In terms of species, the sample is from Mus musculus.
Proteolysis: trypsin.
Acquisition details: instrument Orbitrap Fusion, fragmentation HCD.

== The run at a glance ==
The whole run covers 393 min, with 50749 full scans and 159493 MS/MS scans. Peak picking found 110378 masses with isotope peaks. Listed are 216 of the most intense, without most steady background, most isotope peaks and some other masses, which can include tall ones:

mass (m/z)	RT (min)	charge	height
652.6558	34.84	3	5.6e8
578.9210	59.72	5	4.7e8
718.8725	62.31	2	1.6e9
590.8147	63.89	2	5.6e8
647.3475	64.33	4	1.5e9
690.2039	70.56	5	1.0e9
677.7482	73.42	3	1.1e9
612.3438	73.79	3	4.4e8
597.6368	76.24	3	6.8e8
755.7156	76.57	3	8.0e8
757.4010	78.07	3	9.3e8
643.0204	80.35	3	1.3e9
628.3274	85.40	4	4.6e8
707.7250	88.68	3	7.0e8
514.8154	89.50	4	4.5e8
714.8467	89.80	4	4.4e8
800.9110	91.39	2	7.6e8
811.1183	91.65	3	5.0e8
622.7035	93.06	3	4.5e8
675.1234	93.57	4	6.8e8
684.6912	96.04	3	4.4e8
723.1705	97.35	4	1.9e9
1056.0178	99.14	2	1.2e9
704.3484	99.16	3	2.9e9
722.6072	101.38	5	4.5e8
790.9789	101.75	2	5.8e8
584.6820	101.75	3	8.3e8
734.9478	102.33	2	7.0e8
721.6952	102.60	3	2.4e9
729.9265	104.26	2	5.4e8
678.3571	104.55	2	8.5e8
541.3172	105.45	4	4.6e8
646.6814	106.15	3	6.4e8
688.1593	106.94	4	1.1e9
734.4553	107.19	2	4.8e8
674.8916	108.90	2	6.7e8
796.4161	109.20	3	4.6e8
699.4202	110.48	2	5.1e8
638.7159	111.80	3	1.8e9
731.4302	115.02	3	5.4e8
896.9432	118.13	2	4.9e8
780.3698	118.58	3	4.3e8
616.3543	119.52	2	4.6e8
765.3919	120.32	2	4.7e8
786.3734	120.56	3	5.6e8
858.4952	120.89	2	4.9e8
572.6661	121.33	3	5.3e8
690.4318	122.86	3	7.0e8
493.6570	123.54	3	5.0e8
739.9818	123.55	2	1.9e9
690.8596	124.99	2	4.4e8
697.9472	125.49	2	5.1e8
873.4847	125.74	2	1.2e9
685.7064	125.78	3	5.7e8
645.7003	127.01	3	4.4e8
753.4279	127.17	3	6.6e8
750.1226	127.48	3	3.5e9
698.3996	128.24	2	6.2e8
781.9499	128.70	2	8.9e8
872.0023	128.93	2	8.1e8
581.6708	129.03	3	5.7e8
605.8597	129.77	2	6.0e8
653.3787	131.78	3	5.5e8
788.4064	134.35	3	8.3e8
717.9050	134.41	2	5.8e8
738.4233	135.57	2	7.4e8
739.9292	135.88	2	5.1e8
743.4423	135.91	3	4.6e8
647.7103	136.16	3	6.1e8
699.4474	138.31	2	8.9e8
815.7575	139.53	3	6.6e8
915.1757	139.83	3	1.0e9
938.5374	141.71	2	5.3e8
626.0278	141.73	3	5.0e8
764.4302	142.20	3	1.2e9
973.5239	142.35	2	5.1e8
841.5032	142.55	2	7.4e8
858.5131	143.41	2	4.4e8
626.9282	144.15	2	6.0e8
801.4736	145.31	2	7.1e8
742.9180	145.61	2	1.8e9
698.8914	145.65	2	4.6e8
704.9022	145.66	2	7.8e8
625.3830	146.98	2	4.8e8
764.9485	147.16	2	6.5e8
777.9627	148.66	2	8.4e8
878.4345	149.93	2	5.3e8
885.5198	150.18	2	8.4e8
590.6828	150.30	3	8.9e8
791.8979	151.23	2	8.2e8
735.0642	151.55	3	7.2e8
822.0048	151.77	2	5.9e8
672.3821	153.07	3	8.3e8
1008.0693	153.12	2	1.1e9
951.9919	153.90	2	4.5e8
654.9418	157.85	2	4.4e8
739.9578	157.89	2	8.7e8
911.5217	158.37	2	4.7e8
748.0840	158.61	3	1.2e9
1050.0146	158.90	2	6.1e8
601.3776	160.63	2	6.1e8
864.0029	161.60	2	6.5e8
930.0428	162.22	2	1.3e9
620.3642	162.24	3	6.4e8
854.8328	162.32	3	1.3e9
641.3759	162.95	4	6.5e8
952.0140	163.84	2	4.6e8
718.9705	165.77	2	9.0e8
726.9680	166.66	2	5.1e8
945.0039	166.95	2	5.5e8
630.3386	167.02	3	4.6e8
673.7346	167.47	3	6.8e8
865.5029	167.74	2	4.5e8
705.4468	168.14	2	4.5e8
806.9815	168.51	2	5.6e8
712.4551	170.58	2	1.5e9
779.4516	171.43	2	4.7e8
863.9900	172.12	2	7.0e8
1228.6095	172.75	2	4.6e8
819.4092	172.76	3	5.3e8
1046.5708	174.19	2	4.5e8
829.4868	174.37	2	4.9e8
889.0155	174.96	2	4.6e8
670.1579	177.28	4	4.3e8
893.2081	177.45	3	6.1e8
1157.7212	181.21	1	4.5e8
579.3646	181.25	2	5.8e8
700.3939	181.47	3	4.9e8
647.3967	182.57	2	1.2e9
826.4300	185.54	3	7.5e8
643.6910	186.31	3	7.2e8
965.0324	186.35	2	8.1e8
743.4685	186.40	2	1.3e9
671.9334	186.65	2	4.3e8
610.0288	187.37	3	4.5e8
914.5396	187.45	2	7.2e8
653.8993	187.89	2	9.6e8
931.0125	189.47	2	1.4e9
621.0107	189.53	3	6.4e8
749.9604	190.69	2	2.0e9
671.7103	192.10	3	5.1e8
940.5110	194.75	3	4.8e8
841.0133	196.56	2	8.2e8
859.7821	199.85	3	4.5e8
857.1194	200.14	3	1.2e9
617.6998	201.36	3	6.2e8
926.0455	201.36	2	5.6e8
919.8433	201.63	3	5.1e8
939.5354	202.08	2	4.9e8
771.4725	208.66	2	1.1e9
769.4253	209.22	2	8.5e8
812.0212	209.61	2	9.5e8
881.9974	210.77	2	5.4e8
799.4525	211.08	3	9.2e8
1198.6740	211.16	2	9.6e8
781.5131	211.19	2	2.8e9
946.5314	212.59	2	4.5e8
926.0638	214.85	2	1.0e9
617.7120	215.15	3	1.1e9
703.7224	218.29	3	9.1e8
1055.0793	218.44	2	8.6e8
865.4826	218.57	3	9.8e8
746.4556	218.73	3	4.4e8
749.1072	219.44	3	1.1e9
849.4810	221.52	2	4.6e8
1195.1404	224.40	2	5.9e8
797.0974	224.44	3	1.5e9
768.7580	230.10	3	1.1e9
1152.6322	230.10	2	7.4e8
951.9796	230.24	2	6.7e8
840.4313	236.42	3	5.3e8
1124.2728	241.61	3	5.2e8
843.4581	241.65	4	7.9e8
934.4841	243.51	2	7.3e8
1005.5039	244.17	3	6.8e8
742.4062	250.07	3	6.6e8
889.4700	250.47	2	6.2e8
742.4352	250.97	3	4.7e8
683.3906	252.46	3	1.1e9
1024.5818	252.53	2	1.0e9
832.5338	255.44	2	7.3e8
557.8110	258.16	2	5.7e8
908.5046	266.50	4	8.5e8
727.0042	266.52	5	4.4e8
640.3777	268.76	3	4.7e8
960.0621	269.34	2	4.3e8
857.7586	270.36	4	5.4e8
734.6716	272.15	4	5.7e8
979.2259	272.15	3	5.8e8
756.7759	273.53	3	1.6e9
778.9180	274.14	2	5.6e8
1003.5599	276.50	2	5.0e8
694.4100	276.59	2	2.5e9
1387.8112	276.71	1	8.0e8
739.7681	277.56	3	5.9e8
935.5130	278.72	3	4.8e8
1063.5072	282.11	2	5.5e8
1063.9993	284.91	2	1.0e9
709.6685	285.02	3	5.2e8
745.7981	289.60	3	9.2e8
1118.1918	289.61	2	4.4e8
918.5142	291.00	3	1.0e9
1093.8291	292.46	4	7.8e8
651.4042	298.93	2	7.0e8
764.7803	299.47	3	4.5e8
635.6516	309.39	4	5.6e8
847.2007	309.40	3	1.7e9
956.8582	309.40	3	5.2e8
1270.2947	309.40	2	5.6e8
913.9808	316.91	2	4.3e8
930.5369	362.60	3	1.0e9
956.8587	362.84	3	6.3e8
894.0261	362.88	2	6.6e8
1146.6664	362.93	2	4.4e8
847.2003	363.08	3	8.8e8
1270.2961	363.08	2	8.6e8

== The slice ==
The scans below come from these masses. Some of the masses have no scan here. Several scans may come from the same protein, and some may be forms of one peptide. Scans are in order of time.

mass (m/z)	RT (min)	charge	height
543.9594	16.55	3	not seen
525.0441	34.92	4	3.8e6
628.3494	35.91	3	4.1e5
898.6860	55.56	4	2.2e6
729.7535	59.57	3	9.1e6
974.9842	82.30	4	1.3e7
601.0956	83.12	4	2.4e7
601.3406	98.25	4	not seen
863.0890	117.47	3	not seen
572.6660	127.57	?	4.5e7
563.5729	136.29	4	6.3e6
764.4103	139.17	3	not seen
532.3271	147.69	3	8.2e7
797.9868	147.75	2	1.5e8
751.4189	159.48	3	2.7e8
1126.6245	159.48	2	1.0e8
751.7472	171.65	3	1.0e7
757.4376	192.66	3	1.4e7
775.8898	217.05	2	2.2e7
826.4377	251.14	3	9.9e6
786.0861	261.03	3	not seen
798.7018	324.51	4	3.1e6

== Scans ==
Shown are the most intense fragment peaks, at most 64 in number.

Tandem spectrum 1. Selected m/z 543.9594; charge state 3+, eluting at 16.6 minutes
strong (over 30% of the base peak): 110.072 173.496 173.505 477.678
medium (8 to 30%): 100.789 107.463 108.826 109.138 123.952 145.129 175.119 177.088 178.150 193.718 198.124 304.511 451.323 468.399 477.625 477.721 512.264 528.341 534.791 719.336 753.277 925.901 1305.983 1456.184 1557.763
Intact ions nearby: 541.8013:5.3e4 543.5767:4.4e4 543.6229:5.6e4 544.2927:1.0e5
Best hit: unknown

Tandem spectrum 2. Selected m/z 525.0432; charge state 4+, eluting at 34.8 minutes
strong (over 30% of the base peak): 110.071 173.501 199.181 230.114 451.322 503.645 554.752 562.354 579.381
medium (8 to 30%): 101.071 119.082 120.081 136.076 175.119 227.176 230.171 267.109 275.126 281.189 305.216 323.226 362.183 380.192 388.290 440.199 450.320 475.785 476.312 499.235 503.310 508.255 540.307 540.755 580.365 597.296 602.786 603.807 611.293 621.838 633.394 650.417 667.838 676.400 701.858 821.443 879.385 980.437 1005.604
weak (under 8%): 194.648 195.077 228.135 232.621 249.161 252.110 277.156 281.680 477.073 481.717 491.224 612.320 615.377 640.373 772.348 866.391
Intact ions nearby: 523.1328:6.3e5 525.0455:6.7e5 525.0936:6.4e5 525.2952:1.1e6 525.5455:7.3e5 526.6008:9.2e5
Best hit: LITQTFNHHNQLAQK(+304.21), probability 99%
Annotation:
immonium Q 101.071
immonium H 110.071
immonium F 120.081
a2 199.181
b2 227.176
y2-NH3^2+ 281.680
intact tag 305.216
y1 451.322
QTFN internal 491.224
y6^2+ 503.310
b5-NH3 540.307
y2-NH3 562.354
y2 579.381
b10^2+ 603.807
y3-NH3 633.394
y8^2+ 640.373
y3 650.417
b11^2+ 667.838
y11^2+ 821.443
y6 1005.604

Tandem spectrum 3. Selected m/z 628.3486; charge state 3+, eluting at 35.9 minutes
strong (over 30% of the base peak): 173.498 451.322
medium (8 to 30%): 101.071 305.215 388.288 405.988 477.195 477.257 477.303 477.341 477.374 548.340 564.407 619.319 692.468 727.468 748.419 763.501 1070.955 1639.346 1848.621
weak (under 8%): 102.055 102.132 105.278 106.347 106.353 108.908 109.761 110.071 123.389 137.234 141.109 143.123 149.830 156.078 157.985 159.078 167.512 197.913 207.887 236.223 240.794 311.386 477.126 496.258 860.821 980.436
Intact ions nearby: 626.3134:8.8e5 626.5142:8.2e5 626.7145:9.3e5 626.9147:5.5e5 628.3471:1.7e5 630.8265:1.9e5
Best hit: K(+304.21)DAEDQEAQLK(+304.21), probability 85% or (+304.21)-KDAEDQEAQLK(+304.21), probability 10%
Annotation, assuming the first:
immonium Q 101.071
immonium E 102.055
intact tag 305.215
y1 451.322
b6^2+ 496.258
b2 548.340
y2 564.407
y3 692.468
b4 748.419
y4 763.501

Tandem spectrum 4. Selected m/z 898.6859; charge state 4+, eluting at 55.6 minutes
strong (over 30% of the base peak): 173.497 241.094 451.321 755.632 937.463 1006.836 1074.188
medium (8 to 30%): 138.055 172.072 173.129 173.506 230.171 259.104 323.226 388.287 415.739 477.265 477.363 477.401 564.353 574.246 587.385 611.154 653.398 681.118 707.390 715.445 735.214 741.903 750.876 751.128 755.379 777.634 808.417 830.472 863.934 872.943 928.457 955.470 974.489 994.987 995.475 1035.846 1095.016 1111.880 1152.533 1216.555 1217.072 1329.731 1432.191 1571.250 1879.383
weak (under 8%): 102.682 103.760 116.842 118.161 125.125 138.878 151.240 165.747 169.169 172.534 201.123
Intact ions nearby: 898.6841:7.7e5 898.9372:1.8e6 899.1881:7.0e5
Best hit: NGSLDSPGK(+304.21)QDAEDEEDEEDEK(+304.21)DK(+304.21), probability 99%
Annotation:
b2 172.072
SL-CO internal 173.129
SL internal 201.123
b3-H2O 241.094
b3 259.104
y1 451.321
y4^2+ 564.353
b6 574.246
PGK(+304.21) internal 587.385
PGK(+304.21)Q internal 715.445
y7-H2O^2+ 741.903
y8^2+ 808.417
PGK(+304.21)QD internal 830.472
y9-H2O^2+ 863.934
y9^2+ 872.943
y10-H2O^2+ 928.457
y10^2+ 937.463
y16^3+ 955.470
y17^3+ 974.489
y11^2+ 994.987
y18^3+ 1006.836
y19^3+ 1035.846
y20^3+ 1074.188
y13^2+ 1095.016
y21^3+ 1111.880
y14^2+ 1152.533
y15^2+ 1216.555

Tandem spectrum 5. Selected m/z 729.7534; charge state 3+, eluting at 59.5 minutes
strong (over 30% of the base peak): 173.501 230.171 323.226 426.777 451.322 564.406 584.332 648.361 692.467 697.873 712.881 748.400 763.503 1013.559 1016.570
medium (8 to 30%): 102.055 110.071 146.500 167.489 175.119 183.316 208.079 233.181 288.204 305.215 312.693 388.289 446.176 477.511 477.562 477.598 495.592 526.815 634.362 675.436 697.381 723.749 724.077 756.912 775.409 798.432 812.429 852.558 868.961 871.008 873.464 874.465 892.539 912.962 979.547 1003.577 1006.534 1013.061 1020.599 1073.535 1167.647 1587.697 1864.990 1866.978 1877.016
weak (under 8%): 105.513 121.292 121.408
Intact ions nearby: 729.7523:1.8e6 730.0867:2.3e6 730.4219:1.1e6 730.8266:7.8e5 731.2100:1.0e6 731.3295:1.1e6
Relative to scan 3, the neutral mass is about 304.21 Da heavier. Recurring here: that scan's y1, y2, y3 and y4. Moved by the same mass, divided by the ion's charge: scan 3's b6^2+ to 648.361.
Best hit: (+304.21)-K(+304.21)DAEDQEAQLK(+304.21), probability 99%
Annotation:
immonium E 102.055
intact tag 305.215
b2^2+ 426.777
y1 451.322
b4^2+ 526.815
y2 564.406
b5^2+ 584.332
b6^2+ 648.361
y3-NH3 675.436
y3 692.467
b7^2+ 712.881
precursor-H2O^3+ 723.749
precursor-NH3^3+ 724.077
b8^2+ 748.400
y4 763.503
b9^2+ 812.429
y5 892.539
y6-NH3 1003.577
y6 1020.599
b5 1167.647

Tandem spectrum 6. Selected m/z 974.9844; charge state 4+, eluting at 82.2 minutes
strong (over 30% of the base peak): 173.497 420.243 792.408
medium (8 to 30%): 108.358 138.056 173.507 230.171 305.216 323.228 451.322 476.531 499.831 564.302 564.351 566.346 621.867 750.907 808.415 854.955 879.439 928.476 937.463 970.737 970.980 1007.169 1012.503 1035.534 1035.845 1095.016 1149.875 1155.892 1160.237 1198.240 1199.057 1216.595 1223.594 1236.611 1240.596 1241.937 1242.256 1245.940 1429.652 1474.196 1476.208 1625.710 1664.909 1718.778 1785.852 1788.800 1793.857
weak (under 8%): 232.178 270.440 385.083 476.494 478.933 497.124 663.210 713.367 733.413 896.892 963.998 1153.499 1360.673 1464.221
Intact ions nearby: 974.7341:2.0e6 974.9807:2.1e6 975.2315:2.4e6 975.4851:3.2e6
Relative to scan 4, the neutral mass is about 305.19 Da heavier. Shared peaks include that scan's y1, y4^2+, y8^2+, y10^2+, y13^2+ and y19^3+. Moved by the same mass: that scan's b3 to 564.302, b6 to 879.439.
Best hit: (+304.21)-N(+0.98)GSLDSPGK(+304.21)QDAEDEEDEEDEK(+304.21)DK(+304.21), probability 99%
Annotation:
intact tag 305.216
b1 420.243
y1 451.322
y3^2+ 499.831
b3 564.302
y4^2+ 564.351
y2 566.346
y5^2+ 621.867
b9^2+ 733.413
y7^2+ 750.907
b5 792.408
y8^2+ 808.415
b11^2+ 854.955
b6 879.439
y10^2+ 937.463
precursor-NH3^4+ 970.737
precursor-NH3^4+ M+1 970.980
b14^2+ 1012.503
y19^3+ 1035.845
y13^2+ 1095.016
b17^2+ 1199.057

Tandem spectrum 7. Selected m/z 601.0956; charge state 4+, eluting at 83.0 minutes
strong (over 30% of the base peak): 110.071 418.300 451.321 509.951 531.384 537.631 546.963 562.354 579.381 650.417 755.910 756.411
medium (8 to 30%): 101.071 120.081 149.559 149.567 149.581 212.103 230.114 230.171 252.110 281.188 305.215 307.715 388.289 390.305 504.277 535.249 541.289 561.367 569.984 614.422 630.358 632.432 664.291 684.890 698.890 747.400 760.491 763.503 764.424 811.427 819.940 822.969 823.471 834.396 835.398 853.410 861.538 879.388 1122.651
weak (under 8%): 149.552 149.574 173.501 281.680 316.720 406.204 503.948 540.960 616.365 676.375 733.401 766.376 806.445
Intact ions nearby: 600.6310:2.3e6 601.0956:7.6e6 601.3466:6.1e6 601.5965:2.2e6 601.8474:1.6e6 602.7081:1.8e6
Against scan 2, the neutral mass is about 304.21 Da heavier. Recurring here: scan 2's y1, y2 and y3. Moved by the same mass, divided by the ion's charge: scan 2's b2 to 531.384, b10^2+ to 755.910, b11^2+ to 819.940.
Best hit: (+304.21)-LITQTFNHHNQLAQK(+304.21), probability 99%
Annotation:
immonium Q 101.071
immonium H 110.071
immonium F 120.081
TQ-H2O internal 212.103
TQ internal 230.114
NH internal 252.110
y2-NH3^2+ 281.680
intact tag 305.215
a1 390.305
b1 418.300
y1 451.321
b10^3+ 504.277
b2 531.384
b11^3+ 546.963
y2-H2O 561.367
y2-NH3 562.354
y2 579.381
b3-H2O 614.422
b8^2+ 630.358
b3 632.432
y3 650.417
b9^2+ 698.890
b10-NH3^2+ 747.400
b10^2+ 755.910
b10^2+ M+1 756.411
b4 760.491
y4 763.503
b11-NH3^2+ 811.427
b11^2+ 819.940
b5 861.538
b7 1122.651

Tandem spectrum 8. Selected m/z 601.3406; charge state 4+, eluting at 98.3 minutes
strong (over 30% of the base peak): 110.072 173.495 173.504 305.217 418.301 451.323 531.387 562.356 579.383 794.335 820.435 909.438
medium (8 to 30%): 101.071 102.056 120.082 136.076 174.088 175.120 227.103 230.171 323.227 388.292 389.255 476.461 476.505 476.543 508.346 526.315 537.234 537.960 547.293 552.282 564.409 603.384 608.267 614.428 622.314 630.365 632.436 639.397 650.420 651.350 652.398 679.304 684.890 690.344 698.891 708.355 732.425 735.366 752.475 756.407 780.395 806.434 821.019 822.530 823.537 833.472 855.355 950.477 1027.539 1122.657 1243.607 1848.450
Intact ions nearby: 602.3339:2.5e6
Against scan 7, the neutral mass is about 0.98 Da heavier. Shared peaks include scan 7's b2, b3, b7, b8^2+, b9^2+, y1, y2 and y3. Shifted by that mass, divided by the ion's charge: that scan's b10^2+ to 756.407, b11^2+ to 820.435, b11^3+ to 547.293.
Best hit: (+304.21)-LITQTFNHHN(+0.98)QLAQK(+304.21), probability 95%
Annotation:
immonium Q 101.071
immonium H 110.072
immonium F 120.082
intact tag 305.217
b1 418.301
y1 451.323
b2 531.387
b11^3+ 547.293
y2-NH3 562.356
y2 579.383
b3-H2O 614.428
b8^2+ 630.365
b3 632.436
y3 650.420
b14^3+ 651.350
b9^2+ 698.891
b10^2+ 756.407
b11^2+ 820.435
b7 1122.657

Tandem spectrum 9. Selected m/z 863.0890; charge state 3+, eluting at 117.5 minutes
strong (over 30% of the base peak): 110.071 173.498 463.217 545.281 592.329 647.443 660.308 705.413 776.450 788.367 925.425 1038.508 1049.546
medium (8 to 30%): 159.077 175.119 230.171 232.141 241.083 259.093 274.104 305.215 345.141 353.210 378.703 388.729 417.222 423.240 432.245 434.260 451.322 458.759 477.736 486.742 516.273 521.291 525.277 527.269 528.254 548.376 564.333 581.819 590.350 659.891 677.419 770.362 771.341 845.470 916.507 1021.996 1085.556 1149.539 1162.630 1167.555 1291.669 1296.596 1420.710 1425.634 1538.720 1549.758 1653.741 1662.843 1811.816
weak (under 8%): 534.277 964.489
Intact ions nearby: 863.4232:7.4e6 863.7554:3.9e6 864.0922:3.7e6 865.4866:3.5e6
Best hit: (+304.21)-ESALASADLEEELHQDQGQGR, probability 99%
Annotation:
immonium H 110.071
SA internal 159.077
y1 175.119
y2 232.141
EE-H2O internal 241.083
EE internal 259.093
SAD internal 274.104
intact tag 305.215
ASAD internal 345.141
y4 417.222
b1 434.260
y8^2+ 463.217
b2 521.291
y5-NH3 528.254
y5 545.281
a3 564.333
b3 592.329
y6 660.308
a4 677.419
b4 705.413
y7-H2O 770.362
y7-NH3 771.341
b5 776.450
y7 788.367
b6-H2O 845.470
b7-H2O 916.507
y8 925.425
b15^2+ 964.489
b16^2+ 1021.996
y9 1038.508
b8 1049.546
y10-H2O 1149.539
b9 1162.630
y10 1167.555
b10 1291.669
y11 1296.596
b11 1420.710
y12 1425.634
y13 1538.720
b12 1549.758
y14 1653.741
b13 1662.843
y16 1811.816

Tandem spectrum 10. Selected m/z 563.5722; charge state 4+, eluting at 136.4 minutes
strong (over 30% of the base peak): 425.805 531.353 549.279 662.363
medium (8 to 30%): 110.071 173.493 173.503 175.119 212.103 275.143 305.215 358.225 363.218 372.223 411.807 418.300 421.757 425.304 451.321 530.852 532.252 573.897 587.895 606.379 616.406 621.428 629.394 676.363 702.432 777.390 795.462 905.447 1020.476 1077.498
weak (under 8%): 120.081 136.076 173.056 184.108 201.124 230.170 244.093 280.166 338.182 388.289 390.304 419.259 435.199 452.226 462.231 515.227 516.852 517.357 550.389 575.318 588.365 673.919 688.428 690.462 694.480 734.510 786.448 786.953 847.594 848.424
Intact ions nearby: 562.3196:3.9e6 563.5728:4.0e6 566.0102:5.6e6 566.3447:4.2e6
Best hit: (+304.21)-LK(+304.21)PNLGN(+0.98)GADLPNYR, probability 99%
Annotation:
immonium Y 136.076
GN(+0.98) internal 173.056
y1 175.119
PN-CO internal 184.108
PN internal 212.103
N(+0.98)GA internal 244.093
y4^2+ 275.143
intact tag 305.215
y2 338.182
a1 390.304
b1 418.300
b2^2+ 425.805
y3-NH3 435.199
y3 452.226
b4^2+ 531.353
y4-NH3 532.252
y4 549.279
b5^2+ 587.895
b6^2+ 616.406
y5 662.363
b7^2+ 673.919
b8^2+ 702.432
y6 777.390
b10-NH3^2+ 786.953
b10^2+ 795.462
y7 848.424
y8 905.447
y9 1020.476
y10 1077.498

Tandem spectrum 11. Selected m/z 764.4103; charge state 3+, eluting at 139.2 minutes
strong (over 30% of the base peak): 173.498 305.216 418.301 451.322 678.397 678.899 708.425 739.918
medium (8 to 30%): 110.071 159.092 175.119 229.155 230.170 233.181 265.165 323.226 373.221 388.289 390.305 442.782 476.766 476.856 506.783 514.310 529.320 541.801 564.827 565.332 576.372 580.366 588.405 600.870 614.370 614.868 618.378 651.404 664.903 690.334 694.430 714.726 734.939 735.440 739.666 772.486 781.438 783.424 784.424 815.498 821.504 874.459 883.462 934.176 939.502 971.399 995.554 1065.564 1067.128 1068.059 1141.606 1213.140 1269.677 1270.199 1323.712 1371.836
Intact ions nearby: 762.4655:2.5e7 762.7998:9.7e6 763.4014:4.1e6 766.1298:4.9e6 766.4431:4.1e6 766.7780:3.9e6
Best hit: not identified

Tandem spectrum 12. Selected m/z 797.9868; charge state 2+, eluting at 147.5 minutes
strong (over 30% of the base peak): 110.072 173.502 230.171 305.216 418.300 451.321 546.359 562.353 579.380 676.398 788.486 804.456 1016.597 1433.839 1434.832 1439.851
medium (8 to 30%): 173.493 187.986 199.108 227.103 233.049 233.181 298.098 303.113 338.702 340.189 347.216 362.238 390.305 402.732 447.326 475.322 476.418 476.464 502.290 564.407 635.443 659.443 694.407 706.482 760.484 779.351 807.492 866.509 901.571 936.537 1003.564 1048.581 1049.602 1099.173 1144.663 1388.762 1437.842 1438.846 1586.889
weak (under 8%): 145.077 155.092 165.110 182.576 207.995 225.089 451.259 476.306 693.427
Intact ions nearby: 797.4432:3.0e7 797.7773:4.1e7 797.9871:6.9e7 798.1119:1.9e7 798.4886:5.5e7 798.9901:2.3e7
Best hit: (+304.21)-LQLEIDQK(+304.21), probability 99%
Annotation:
intact tag 305.216
a1 390.305
b1 418.300
y1 451.321
b2 546.359
y2-NH3 562.353
y2 579.380
b3 659.443
y3-H2O 676.398
y3 694.407
b4 788.486
y4 807.492
b5 901.571
y5 936.537
b6 1016.597
b7 1144.663
Another precursor seems to contribute: (+304.21)-GISNQPFPELHC(+57.02)AALK(+304.21) (3+, m/z 797.44): b2 475.322, y2 564.407, y3 635.443, y4 706.482, b5 804.456, y5 866.509, y6 1003.564, b7 1048.581

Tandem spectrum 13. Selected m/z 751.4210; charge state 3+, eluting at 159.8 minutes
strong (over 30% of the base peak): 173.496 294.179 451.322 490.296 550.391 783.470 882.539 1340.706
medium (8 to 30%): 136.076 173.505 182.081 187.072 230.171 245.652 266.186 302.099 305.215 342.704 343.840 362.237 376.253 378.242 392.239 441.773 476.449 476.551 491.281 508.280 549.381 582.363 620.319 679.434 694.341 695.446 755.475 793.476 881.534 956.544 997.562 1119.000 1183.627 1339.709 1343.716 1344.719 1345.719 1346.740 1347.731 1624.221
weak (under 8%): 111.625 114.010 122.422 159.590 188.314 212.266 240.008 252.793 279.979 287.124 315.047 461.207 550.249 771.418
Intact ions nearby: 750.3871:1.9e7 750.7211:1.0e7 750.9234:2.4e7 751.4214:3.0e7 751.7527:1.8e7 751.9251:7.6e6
Best hit: (+304.21)-GQPPVVDGELYNEVK(+304.21), probability 99%
Annotation:
immonium Y 136.076
DGE internal 302.099
intact tag 305.215
b1 362.237
y1 451.322
b2 490.296
PPVVD internal 508.280
y2 550.391
y3 679.434
a5 755.475
b5 783.470
y4 793.476
b6 882.539
y5 956.544
b7 997.562
b9 1183.627

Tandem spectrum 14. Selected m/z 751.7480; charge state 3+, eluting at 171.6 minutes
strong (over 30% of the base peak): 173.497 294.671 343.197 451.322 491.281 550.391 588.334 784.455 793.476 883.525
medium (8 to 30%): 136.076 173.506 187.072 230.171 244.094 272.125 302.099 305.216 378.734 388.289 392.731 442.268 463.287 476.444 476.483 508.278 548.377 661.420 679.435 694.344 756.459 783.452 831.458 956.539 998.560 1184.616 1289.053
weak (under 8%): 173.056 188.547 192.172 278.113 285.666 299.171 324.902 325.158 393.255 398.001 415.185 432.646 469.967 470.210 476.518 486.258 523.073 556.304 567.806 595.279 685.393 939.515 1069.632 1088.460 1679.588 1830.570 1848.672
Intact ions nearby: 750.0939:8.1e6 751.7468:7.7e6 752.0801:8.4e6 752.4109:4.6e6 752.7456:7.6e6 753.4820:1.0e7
Relative to scan 13, the neutral mass is about 0.98 Da heavier. The peaks in common include scan 13's y1, y2, y3, y4 and y5. Moved by the same mass: scan 13's b2 to 491.281, b5 to 784.455, b6 to 883.525, b7 to 998.560, b9 to 1184.616.
Best hit: (+304.21)-GQ(+0.98)PPVVDGELYNEVK(+304.21), probability 95%
Annotation:
immonium Y 136.076
DG internal 173.056
GE internal 187.072
NE internal 244.094
VDG internal 272.125
YN internal 278.113
DGE internal 302.099
intact tag 305.216
DGEL internal 415.185
y1 451.322
a2 463.287
b2 491.281
PPVVD internal 508.278
y2 550.391
b3 588.334
y3-H2O 661.420
y3 679.435
b4 685.393
a5 756.459
b5 784.455
y4 793.476
b6 883.525
y5-NH3 939.515
y5 956.539
b7 998.560
y6 1069.632
b9 1184.616

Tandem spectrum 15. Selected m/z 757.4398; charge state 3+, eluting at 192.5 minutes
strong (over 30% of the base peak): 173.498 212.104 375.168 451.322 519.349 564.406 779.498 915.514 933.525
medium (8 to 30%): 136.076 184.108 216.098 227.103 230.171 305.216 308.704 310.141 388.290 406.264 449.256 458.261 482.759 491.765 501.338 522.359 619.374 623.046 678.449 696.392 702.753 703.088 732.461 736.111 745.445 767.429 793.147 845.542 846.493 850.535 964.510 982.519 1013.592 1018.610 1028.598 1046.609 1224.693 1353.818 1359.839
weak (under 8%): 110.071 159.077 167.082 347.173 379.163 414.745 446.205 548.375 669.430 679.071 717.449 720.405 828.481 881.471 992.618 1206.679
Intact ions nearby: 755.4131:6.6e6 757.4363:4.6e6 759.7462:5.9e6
Best hit: (+304.21)-TLPETSLPNYATNLK(+304.21), probability 90%
Annotation:
immonium Y 136.076
PN-CO internal 184.108
PN internal 212.104
TN internal 216.098
PE internal 227.103
intact tag 305.216
PNY internal 375.168
b1 406.264
PNYA internal 446.205
y1 451.322
b2-H2O 501.338
b2 519.349
y2 564.406
y3 678.449
a4 717.449
b4 745.445
y4 779.498
b5-H2O 828.481
b5 846.493
y5 850.535
b6-H2O 915.514
b6 933.525
y6 1013.592
a7 1018.610
b7-H2O 1028.598
b7 1046.609
y8-H2O 1206.679
y8 1224.693

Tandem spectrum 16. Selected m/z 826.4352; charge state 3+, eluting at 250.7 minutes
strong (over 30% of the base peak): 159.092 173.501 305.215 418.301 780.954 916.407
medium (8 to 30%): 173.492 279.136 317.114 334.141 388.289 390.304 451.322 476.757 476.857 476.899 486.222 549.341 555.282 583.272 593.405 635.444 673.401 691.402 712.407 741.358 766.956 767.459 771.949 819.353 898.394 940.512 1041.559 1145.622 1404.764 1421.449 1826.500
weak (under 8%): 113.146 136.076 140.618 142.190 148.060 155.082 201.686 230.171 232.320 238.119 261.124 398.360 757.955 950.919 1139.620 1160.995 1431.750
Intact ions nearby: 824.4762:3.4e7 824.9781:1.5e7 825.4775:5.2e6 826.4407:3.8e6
Best hit: unidentified
Seems to contain ions of: (+304.21)-IMYDLTSK(+304.21)PPGTTEWE (3+, m/z 826.10): y1 148.060, y2 334.141, b2 549.341, b3 712.407, y7 819.353, y8 916.407, b5 940.512, b6 1041.559

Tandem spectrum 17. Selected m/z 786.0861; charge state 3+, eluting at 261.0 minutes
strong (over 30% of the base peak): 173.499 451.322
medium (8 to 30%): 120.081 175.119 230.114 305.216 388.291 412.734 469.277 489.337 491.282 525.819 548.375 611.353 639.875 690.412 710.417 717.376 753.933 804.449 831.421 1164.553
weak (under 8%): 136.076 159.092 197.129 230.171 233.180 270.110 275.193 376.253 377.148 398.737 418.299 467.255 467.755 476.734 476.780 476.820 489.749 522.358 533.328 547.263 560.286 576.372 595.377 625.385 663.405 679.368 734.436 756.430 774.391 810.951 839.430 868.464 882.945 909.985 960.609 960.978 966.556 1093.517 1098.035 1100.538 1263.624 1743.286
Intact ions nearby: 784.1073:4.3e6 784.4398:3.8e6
Best hit: (+304.21)-DAPEGGFDAVLQAAVC(+57.02)K(+304.21), probability 99%
Annotation:
immonium F 120.081
intact tag 305.216
GGFD internal 377.148
y1 451.322
b2 491.282
y2 611.353
y3 710.417
b4 717.376
b5 774.391
b6 831.421
b8 1093.517
b9 1164.553
b10 1263.624

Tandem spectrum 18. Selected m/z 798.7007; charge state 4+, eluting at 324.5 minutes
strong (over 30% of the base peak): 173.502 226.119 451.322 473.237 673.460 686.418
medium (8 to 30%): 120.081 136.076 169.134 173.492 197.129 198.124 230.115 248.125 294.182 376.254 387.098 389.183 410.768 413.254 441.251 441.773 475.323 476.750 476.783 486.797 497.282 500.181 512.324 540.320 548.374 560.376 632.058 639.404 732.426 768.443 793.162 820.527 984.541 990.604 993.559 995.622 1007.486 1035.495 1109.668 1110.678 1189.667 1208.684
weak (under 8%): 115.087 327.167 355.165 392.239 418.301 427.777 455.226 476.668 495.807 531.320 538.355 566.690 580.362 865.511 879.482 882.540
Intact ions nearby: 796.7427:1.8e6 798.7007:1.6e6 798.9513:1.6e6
Best hit: (+304.21)-LAALFSTAEPSAPPVFVPVPQETSK(+304.21), probability 90%
Annotation:
immonium F 120.081
PPV internal 294.182
PQE internal 355.165
b1 418.301
PPVF internal 441.251
y1 451.322
y6^2+ 497.282
y2 538.355
PPVFV internal 540.320
b3 560.376
y3 639.404
b4 673.460
y4 768.443
b5 820.527
y5-NH3 879.482
b7-H2O 990.604
y6 993.559
y8 1189.667
b9 1208.684

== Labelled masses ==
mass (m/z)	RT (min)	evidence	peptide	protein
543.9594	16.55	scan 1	unassigned	-
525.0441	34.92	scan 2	LITQTFNHHNQLAQK(+304.21)	Nudc
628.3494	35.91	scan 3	K(+304.21)DAEDQEAQLK(+304.21) (site uncertain)	Nudc
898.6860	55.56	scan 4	NGSLDSPGK(+304.21)QDAEDEEDEEDEK(+304.21)DK(+304.21)	Nudc
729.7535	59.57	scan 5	(+304.21)-K(+304.21)DAEDQEAQLK(+304.21)	Nudc
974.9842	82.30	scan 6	(+304.21)-N(+0.98)GSLDSPGK(+304.21)QDAEDEEDEEDEK(+304.21)DK(+304.21)	Nudc
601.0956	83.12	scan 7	(+304.21)-LITQTFNHHNQLAQK(+304.21)	Nudc
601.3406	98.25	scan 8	(+304.21)-LITQTFNHHN(+0.98)QLAQK(+304.21)	Nudc
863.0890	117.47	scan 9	(+304.21)-ESALASADLEEELHQDQGQGR	Rbm34
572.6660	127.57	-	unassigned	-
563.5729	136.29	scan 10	(+304.21)-LK(+304.21)PNLGN(+0.98)GADLPNYR	Nudc
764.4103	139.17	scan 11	unassigned	-
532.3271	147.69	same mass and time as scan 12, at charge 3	(+304.21)-LQLEIDQK(+304.21)	Nudc
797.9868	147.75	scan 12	(+304.21)-LQLEIDQK(+304.21)	Nudc
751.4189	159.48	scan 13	(+304.21)-GQPPVVDGELYNEVK(+304.21)	Nudc
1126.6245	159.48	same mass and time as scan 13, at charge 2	(+304.21)-GQPPVVDGELYNEVK(+304.21)	Nudc
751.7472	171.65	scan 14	(+304.21)-GQ(+0.98)PPVVDGELYNEVK(+304.21)	Nudc
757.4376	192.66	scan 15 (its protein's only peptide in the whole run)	(+304.21)-TLPETSLPNYATNLK(+304.21)	Hycc1 (rests on one peptide)
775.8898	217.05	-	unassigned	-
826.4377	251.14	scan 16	unassigned	-
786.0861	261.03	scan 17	(+304.21)-DAPEGGFDAVLQAAVC(+57.02)K(+304.21)	Itgb5
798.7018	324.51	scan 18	(+304.21)-LAALFSTAEPSAPPVFVPVPQETSK(+304.21)	Rbm34

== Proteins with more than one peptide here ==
- Scans 2, 3, 4, 5, 6, 7, 8, 10, 12, 13 and 14: 6 peptides of Nuclear migration protein nudC (Nudc, O35685). These scans cover residues 54-68, 115-157, 160-174 and 214-228 of its 332 residues.
- Scans 9 and 18: 2 peptides of RNA-binding protein 34 (Rbm34, Q8C5L7). These scans cover residues 54-78 and 124-144 of its 442 residues.